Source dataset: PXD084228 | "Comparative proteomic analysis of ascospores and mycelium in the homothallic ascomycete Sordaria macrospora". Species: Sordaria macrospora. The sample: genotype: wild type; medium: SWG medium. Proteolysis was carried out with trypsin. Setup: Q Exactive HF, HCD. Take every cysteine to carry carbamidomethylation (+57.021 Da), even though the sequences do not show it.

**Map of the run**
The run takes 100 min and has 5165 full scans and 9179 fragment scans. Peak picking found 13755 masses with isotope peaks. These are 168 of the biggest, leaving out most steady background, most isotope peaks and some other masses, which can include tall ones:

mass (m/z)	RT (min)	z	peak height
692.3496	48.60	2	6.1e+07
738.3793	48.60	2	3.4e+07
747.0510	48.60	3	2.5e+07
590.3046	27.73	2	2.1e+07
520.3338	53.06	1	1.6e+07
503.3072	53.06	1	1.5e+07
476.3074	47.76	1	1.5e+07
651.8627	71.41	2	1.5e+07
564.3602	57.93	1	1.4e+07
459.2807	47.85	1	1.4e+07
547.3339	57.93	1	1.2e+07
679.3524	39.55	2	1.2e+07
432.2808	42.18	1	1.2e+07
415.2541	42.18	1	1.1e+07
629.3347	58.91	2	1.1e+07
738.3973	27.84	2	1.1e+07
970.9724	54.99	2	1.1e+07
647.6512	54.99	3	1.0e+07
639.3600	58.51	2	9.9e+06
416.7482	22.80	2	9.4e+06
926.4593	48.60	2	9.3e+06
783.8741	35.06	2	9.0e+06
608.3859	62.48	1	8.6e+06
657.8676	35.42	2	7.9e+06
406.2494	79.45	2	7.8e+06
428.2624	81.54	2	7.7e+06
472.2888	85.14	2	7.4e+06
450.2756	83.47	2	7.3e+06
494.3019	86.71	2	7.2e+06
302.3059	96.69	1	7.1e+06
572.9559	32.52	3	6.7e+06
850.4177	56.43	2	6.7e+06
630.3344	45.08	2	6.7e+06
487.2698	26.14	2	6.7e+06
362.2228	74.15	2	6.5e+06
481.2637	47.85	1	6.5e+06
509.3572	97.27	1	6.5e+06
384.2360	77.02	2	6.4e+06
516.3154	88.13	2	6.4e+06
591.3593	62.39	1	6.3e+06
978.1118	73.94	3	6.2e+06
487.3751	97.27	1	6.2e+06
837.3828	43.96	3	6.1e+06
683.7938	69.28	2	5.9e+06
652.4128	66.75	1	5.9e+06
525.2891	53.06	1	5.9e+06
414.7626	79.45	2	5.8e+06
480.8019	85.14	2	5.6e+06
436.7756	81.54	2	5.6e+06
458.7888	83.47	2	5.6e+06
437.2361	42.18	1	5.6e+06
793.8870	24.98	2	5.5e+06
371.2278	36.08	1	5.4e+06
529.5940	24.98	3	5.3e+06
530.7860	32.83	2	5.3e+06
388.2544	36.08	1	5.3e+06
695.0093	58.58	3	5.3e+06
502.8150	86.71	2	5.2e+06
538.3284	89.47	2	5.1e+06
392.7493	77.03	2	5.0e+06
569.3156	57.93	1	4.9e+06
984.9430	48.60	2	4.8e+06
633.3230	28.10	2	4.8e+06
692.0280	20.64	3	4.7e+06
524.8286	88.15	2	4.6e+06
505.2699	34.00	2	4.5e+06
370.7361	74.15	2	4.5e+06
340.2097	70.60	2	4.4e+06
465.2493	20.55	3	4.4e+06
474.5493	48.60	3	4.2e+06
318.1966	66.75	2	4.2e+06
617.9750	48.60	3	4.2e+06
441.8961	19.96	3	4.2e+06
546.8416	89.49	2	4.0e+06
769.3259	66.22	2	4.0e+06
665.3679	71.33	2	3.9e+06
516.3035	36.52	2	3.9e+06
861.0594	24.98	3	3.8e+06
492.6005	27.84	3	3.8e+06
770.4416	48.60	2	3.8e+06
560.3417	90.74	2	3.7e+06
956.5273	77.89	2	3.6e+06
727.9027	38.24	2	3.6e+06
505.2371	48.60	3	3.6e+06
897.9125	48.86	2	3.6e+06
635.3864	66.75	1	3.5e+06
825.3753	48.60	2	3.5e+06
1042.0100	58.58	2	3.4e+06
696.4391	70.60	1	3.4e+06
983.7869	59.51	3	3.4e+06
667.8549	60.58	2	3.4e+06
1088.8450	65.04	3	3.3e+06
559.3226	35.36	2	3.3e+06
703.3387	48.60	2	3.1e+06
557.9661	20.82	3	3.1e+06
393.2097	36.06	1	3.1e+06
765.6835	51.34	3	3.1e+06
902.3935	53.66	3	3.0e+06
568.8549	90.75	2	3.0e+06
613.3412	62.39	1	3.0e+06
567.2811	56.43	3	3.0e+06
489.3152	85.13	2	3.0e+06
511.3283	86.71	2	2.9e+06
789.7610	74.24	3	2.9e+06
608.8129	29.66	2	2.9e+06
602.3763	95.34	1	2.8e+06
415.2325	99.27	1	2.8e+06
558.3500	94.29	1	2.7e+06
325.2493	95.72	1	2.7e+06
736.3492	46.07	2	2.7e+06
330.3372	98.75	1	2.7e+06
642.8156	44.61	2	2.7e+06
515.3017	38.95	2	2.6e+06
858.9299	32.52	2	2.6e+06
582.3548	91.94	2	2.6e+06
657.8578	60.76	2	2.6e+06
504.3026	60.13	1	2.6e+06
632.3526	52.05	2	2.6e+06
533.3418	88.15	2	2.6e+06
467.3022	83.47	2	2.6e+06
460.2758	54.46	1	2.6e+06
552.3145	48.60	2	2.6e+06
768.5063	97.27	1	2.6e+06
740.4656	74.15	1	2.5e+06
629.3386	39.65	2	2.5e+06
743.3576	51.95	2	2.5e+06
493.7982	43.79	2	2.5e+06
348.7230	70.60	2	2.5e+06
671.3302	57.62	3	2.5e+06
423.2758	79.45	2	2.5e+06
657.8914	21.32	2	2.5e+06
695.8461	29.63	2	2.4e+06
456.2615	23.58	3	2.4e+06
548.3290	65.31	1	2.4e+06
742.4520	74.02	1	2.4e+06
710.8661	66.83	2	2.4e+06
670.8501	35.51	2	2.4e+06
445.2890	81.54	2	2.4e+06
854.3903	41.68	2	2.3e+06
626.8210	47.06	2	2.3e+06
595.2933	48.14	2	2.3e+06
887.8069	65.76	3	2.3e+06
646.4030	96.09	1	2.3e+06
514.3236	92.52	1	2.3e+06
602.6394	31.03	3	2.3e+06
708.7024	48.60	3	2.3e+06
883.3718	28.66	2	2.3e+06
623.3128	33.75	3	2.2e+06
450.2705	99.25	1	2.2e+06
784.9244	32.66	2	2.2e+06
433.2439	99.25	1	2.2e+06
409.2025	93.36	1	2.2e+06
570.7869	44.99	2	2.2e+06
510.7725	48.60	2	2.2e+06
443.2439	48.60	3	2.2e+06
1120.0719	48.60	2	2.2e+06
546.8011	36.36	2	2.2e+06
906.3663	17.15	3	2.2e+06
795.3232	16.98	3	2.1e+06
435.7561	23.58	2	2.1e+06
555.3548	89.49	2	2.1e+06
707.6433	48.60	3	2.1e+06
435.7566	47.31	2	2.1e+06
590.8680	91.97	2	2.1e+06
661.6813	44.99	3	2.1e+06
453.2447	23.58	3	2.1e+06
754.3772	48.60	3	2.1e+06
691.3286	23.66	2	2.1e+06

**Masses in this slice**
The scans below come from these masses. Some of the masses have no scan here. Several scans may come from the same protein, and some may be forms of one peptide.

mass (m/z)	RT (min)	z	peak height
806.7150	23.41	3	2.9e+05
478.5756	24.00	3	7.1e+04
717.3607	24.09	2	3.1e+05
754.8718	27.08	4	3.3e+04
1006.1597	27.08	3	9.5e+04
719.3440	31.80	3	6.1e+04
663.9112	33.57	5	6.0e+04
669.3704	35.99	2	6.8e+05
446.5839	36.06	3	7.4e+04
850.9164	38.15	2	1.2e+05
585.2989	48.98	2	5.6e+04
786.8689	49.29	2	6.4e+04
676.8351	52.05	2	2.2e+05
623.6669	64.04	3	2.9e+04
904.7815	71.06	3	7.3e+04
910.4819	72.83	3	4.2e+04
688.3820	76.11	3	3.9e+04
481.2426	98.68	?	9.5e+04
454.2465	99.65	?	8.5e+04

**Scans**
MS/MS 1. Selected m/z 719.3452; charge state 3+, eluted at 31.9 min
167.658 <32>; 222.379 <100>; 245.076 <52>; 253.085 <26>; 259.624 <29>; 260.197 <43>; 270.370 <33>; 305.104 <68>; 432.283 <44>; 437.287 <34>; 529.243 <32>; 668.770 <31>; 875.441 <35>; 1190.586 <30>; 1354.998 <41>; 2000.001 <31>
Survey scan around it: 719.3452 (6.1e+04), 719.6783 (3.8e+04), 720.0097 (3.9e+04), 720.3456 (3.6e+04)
Interpretation: EDIQQNTHDSIEDAQTALK (high)
Assigned peaks:
- 260.197: y(2) +LK
- 432.283: y(4) +TA
- 875.441: y(8)
- 1190.586: y(11) +DSI
- 245.076: b(2) +ED

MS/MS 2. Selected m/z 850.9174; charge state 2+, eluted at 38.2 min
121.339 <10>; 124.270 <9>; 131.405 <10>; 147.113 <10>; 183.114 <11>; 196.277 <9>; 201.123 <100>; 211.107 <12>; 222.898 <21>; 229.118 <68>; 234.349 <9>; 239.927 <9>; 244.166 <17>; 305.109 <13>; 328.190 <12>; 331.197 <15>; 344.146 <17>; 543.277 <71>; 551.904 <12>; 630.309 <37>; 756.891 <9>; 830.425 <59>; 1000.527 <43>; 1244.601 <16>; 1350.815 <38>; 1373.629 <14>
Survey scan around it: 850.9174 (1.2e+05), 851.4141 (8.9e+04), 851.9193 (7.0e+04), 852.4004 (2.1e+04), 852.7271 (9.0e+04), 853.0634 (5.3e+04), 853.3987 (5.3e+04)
Interpretation: EVVEDEGISLSPDSPK (very high)
Assigned peaks:
- 147.113: y(1) +K
- 244.166: y(2) +P
- 331.197: y(3) +S
- 543.277: y(5) +PD
- 630.309: y(6) +S
- 830.425: y(8) +SL
- 1000.527: y(10) +GI
- 1244.601: y(12) +DE
- 229.118: b(2) +EV
- 328.190: b(3) +V
- 211.107: b(2)-H2O
- 201.123: a(2)
- 344.146: int VED

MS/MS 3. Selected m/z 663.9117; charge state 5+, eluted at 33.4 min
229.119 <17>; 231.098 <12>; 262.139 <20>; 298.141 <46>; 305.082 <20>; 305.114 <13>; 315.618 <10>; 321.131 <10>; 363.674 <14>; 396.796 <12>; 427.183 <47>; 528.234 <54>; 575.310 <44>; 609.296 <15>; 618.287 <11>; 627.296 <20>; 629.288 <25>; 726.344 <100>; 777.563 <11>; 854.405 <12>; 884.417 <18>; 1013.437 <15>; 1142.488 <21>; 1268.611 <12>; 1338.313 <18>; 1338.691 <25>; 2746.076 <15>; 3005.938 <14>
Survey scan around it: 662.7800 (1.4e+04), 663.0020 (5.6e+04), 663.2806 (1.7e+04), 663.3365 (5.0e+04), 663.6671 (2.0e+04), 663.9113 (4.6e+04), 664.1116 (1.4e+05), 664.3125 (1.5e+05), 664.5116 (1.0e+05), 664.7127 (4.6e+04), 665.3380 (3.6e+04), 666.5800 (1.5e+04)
Interpretation: DLPEAETVSKDETSLAETEKEESAPTHEDK (high)
Assigned peaks:
- 262.139: y(2) +DK
- 528.234: y(4) +HE
- 629.288: y(5) +T
- 726.344: y(6) +P
- 363.674: y(6)(2+)
- 884.417: y(8) +SA
- 1013.437: y(9) +E
- 1142.488: y(10) +E
- 618.287: y(28)(5+)
- 229.119: b(2) +DL
- 627.296: y(11)-NH3(2+)
- 231.098: int ET
- 298.141: int PEA
- 427.183: int PEAE

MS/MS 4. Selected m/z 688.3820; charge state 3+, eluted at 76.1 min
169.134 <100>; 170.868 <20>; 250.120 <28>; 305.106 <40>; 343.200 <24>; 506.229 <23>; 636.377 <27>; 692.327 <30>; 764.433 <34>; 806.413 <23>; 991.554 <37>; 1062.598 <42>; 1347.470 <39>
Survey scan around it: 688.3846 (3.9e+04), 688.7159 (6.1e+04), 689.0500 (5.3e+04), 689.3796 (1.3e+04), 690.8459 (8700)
Interpretation: VSNYLDLPVANLQTQLFK (high)
Assigned peaks:
- 636.377: y(5)
- 764.433: y(6) +Q
- 991.554: y(8) +NL
- 1062.598: y(9) +A
- 692.327: b(6)
- 343.200: int LQT
- 506.229: int NYLD

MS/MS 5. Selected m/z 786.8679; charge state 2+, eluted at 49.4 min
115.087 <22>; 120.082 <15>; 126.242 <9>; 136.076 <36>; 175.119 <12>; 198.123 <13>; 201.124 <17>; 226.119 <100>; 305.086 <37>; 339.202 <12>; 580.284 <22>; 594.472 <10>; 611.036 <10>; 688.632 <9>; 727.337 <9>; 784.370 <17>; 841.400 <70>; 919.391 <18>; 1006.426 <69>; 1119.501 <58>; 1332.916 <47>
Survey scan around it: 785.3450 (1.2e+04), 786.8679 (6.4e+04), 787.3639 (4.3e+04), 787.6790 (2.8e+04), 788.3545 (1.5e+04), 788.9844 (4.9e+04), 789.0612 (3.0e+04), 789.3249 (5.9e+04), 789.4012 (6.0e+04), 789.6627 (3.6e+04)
Interpretation: DIPQISGGWEDEAR (high)
Assigned peaks:
- 175.119: y(1) +R
- 919.391: y(8)
- 1006.426: y(9) +S
- 1119.501: y(10) +I
- 201.124: a(2)
- 339.202: int IPQ

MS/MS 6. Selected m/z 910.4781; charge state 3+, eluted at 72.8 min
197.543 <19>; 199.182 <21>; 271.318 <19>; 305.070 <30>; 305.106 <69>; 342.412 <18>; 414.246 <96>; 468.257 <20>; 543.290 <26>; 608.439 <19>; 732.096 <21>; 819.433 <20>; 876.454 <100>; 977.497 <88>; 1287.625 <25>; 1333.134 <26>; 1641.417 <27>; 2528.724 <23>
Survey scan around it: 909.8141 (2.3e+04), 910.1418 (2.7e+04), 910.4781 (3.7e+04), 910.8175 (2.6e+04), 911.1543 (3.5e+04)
Interpretation: LLSYTYNLGATGPANTLTGYLEPAAR via the M+2 peak (low)
Assigned peaks:
- 414.246: y(4)
- 543.290: y(5) +E
- 819.433: y(7) +YL
- 876.454: y(8) +G
- 977.497: y(9) +T
- 199.182: a(2)

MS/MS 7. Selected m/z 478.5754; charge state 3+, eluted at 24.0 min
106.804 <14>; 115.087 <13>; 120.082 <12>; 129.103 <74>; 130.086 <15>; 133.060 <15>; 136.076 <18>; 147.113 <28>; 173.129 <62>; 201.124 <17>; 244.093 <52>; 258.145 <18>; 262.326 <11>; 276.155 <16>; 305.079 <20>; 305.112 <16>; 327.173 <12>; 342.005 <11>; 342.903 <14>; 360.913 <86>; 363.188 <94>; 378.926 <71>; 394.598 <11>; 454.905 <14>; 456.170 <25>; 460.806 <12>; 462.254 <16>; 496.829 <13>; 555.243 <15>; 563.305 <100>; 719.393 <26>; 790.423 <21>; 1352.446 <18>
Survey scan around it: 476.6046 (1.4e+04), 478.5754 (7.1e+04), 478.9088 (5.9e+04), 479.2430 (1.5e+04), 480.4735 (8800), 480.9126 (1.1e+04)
Interpretation: DQETVAAGVTVSEK (very high)
Assigned peaks:
- 147.113: y(1) +K
- 276.155: y(2) +E
- 363.188: y(3) +S
- 462.254: y(4) +V
- 563.305: y(5) +T
- 719.393: y(7) +GV
- 790.423: y(8) +A
- 244.093: b(2) +DQ
- 129.103: y(1)-H2O
- 130.086: y(1)-NH3
- 258.145: y(2)-H2O
- 456.170: b(4)-H2O
- 555.243: b(5)-H2O
- 173.129: int TV-CO
- 201.124: int TV

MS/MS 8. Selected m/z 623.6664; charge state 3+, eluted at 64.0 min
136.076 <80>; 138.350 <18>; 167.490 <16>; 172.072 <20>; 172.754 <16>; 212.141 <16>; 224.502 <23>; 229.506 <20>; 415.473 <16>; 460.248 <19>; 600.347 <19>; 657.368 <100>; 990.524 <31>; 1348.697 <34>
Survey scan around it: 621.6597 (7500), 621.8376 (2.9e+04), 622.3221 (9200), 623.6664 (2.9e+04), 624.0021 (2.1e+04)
Interpretation: GNAEPPSLLGYLGPQISR (low)
Assigned peaks:
- 600.347: y(5)
- 657.368: y(6) +G
- 990.524: y(9) +GYL
- 172.072: b(2) +GN
- 1348.697: b(14)-H2O
- 136.076: imm. Y

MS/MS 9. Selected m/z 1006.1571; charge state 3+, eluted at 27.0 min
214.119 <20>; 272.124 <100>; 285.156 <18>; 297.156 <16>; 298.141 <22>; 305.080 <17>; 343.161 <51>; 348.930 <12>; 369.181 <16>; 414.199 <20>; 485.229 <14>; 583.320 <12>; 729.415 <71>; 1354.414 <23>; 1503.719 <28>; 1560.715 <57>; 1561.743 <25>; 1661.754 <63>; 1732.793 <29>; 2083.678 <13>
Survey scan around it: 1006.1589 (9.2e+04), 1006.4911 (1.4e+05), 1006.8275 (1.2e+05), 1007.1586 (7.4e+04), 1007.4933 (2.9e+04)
Interpretation: AEAAAASTPVTNSLATGPSSSSEEAPKEEVK (high)
Assigned peaks:
- 729.415: y(6)
- 1503.719: y(14)
- 1560.715: y(15) +G
- 1661.754: y(16) +T
- 1732.793: y(17) +A
- 272.124: b(3) +AEA
- 343.161: b(4) +A
- 414.199: b(5) +A
- 485.229: b(6) +A
- 214.119: int AAA
- 285.156: int AAAA
- 298.141: int EAP

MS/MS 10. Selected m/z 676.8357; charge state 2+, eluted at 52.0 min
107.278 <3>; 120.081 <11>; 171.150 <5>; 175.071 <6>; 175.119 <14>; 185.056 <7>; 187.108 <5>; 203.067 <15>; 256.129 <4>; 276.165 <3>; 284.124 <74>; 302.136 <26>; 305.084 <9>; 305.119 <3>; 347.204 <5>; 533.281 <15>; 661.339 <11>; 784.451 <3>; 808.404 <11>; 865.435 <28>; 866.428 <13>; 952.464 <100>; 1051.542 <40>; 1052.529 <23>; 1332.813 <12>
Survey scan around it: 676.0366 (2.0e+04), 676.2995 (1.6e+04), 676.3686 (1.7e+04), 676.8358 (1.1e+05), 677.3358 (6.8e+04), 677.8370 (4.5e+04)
Interpretation: DSVVSGFQWATR (very high)
Assigned peaks:
- 175.119: y(1) +R
- 276.165: y(2) +T
- 347.204: y(3) +A
- 533.281: y(4) +W
- 661.339: y(5) +Q
- 808.404: y(6) +F
- 865.435: y(7) +G
- 952.464: y(8) +S
- 1051.542: y(9) +V
- 203.067: b(2) +DS
- 302.136: b(3) +V
- 185.056: b(2)-H2O
- 284.124: b(3)-H2O
- 175.071: a(2)
- 187.108: int SV
- 120.081: imm. F

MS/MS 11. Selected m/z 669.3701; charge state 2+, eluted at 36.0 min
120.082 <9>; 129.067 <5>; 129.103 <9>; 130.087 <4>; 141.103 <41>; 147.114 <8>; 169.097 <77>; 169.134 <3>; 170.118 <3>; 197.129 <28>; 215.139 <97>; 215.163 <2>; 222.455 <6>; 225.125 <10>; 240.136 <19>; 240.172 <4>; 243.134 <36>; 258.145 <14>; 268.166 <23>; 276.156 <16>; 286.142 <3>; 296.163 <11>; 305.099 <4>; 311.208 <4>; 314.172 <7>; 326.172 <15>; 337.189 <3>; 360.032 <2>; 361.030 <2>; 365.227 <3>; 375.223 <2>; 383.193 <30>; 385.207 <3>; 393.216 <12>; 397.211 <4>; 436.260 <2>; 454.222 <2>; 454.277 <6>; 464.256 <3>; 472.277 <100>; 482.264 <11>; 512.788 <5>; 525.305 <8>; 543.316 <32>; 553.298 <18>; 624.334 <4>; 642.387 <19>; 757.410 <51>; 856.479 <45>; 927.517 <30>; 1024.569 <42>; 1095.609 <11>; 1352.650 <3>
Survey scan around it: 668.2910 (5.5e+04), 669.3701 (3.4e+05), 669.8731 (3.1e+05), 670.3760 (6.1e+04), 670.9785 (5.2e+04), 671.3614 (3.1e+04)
Interpretation: EIAPAVDVAPVEK (very high)
Assigned peaks:
- 147.114: y(1) +K
- 276.156: y(2) +E
- 375.223: y(3) +V
- 472.277: y(4) +P
- 543.316: y(5) +A
- 642.387: y(6) +V
- 757.410: y(7) +D
- 856.479: y(8) +V
- 927.517: y(9) +A
- 1024.569: y(10) +P
- 512.788: y(10)(2+)
- 1095.609: y(11) +A
- 243.134: b(2) +EI
- 314.172: b(3) +A
- 482.264: b(5) +PA
- 129.103: y(1)-H2O
- 130.087: y(1)-NH3
- 258.145: y(2)-H2O
- 525.305: y(5)-H2O
- 225.125: b(2)-H2O
- 296.163: b(3)-H2O
- 393.216: b(4)-H2O
- 215.139: a(2)
- 141.103: int AP-CO
- 169.097: int AP
- 169.134: int PV-CO
- 197.129: int PV
- 240.136: int APA
- 268.166: int PAV
- 286.142: int AVD
- 326.172: int PVE
- 383.193: int PAVD
- 385.207: int AVDV
- 397.211: int APVE
- 553.298: int PAVDVA

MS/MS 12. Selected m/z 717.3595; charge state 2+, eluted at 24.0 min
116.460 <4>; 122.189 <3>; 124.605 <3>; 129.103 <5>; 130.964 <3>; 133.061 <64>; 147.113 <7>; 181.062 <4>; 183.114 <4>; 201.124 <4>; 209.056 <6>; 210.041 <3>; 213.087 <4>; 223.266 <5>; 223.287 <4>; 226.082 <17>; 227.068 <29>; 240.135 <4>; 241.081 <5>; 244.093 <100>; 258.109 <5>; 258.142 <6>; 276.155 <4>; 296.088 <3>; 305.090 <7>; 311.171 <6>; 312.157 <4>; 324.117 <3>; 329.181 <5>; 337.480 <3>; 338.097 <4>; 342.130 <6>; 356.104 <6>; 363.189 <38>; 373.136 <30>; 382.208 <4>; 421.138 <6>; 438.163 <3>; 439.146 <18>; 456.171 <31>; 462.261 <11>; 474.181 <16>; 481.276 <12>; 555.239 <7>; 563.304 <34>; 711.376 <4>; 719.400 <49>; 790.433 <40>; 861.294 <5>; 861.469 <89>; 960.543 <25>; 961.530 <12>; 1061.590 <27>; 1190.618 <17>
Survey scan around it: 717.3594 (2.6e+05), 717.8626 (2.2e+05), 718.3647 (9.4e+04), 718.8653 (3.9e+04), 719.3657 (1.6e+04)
Same neutral mass as scan 7, in a different charge state and at about the same time. The peaks in common include scan 7's b(2), y(1), y(2), y(3), y(4), y(5), y(7) and y(8).
Interpretation: DQETVAAGVTVSEK (very high)
Assigned peaks:
- 147.113: y(1) +K
- 276.155: y(2) +E
- 363.189: y(3) +S
- 462.261: y(4) +V
- 563.304: y(5) +T
- 719.400: y(7) +GV
- 790.433: y(8) +A
- 861.469: y(9) +A
- 960.543: y(10) +V
- 1061.590: y(11) +T
- 1190.618: y(12) +E
- 244.093: b(2) +DQ
- 373.136: b(3) +E
- 474.181: b(4) +T
- 129.103: y(1)-H2O
- 258.142: y(2)-H2O
- 226.082: b(2)-H2O
- 227.068: b(2)-NH3
- 356.104: b(3)-NH3
- 456.171: b(4)-H2O
- 555.239: b(5)-H2O
- 183.114: int TV-H2O
- 201.124: int TV
- 258.109: int QE
- 329.181: int AGVT

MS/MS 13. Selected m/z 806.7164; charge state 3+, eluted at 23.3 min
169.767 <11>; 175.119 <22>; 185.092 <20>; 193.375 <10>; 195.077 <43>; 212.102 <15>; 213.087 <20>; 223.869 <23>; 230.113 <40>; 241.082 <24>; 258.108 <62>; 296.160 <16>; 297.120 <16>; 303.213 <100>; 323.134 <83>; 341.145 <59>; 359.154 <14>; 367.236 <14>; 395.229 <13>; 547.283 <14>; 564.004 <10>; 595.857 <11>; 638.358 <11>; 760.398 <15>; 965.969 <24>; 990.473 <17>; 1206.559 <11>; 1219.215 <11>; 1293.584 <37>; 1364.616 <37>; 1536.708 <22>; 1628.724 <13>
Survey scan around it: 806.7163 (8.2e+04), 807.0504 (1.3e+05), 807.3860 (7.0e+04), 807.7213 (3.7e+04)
Interpretation: ETQEPPTVTAASSETENVEDKR (very high)
Assigned peaks:
- 175.119: y(1) +R
- 303.213: y(2) +K
- 547.283: y(4) +ED
- 760.398: y(6) +NV
- 990.473: y(8) +TE
- 1206.559: y(10) +SE
- 1293.584: y(11) +S
- 1364.616: y(12) +A
- 1536.708: y(14) +TA
- 965.969: y(18)(2+)
- 359.154: b(3) +ETQ
- 213.087: b(2)-H2O
- 341.145: b(3)-H2O
- 212.102: int TQ-H2O
- 230.113: int TQ
- 258.108: int QE
- 296.160: int PPT
- 395.229: int PPTV

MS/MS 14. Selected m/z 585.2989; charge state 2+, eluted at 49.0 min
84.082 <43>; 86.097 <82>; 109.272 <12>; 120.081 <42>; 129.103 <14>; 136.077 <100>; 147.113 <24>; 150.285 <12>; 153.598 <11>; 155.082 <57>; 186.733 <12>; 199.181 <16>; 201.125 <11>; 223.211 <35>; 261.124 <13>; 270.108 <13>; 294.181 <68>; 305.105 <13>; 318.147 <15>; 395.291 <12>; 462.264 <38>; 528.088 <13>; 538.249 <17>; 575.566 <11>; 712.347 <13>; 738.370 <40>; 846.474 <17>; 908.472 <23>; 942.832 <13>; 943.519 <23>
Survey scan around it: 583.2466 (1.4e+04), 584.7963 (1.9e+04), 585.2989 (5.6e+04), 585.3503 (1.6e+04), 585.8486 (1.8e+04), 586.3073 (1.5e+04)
Interpretation: YPGISIEDFK via the M+1 peak (very high)
Assigned peaks:
- 147.113: y(1) +K
- 294.181: y(2) +F
- 538.249: y(4) +ED
- 738.370: y(6) +SI
- 908.472: y(8) +GI
- 261.124: b(2) +YP
- 318.147: b(3) +G
- 129.103: y(1)-H2O
- 155.082: int PG
- 201.125: int IS
- 84.082: imm. K-NH3
- 86.097: imm. L/I
- 120.081: imm. F
- 136.077: imm. Y

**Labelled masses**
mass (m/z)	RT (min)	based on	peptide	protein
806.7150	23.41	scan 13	ETQEPPTVTAASSETENVEDKR	Altered inheritance of mitochondria protein 21 (A0A8S8ZTY2)
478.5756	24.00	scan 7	DQETVAAGVTVSEK	AMP-activated protein kinase glycogen-binding domain-containing protein (A0A8S8ZLW7)
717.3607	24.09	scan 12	DQETVAAGVTVSEK	AMP-activated protein kinase glycogen-binding domain-containing protein (A0A8S8ZLW7)
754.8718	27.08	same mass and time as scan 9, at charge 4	AEAAAASTPVTNSLATGPSSSSEEAPKEEVK	Altered inheritance of mitochondria protein 21 (A0A8S8ZTY2)
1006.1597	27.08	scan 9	AEAAAASTPVTNSLATGPSSSSEEAPKEEVK	Altered inheritance of mitochondria protein 21 (A0A8S8ZTY2)
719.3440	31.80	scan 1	EDIQQNTHDSIEDAQTALK	PAN2
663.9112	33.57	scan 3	DLPEAETVSKDETSLAETEKEESAPTHEDK	AMP-activated protein kinase glycogen-binding domain-containing protein (A0A8S8ZLW7)
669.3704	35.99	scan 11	EIAPAVDVAPVEK	AMP-activated protein kinase glycogen-binding domain-containing protein (A0A8S8ZLW7)
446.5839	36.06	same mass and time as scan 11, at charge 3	EIAPAVDVAPVEK	AMP-activated protein kinase glycogen-binding domain-containing protein (A0A8S8ZLW7)
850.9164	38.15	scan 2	EVVEDEGISLSPDSPK	AMP-activated protein kinase glycogen-binding domain-containing protein (A0A8S8ZLW7)
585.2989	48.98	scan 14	YPGISIEDFK via the M+1 peak	Nucleoporin NUP188 (A0A8S8ZMT2)
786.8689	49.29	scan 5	DIPQISGGWEDEAR	Nucleoporin NUP188 (A0A8S8ZMT2)
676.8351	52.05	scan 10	DSVVSGFQWATR	Elongation factor 2 (A0A8S9A7J5)
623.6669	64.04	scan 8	GNAEPPSLLGYLGPQISR (uncertain)	Nucleoporin NUP188 (A0A8S8ZMT2), if the peptide is right
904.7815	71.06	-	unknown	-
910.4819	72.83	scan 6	LLSYTYNLGATGPANTLTGYLEPAAR via the M+2 peak (uncertain)	Nucleoporin NUP188 (A0A8S8ZMT2), if the peptide is right
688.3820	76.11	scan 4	VSNYLDLPVANLQTQLFK	Nucleoporin NUP188 (A0A8S8ZMT2)
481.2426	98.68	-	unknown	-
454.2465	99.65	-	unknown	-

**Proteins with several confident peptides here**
- Scans 2, 3, 7, 11 and 12: 4 peptides of AMP-activated protein kinase glycogen-binding domain-containing protein (SMACR_07073, A0A8S8ZLW7). These scans cover residues 441-484, 718-730 and 1175-1190 of its 1369 residues.
- Scans 4, 5 and 14: 3 peptides of Nucleoporin NUP188 (SMACR_02230, A0A8S8ZMT2). These scans cover residues 1042-1059, 1312-1321 and 1777-1790 of its 1871 residues. Scans 6 and 8 may belong here too.
- Scans 9 and 13: 2 peptides of Altered inheritance of mitochondria protein 21 (SMACR_03393, A0A8S8ZTY2). These scans cover residues 1029-1050 and 1059-1089 of its 1126 residues.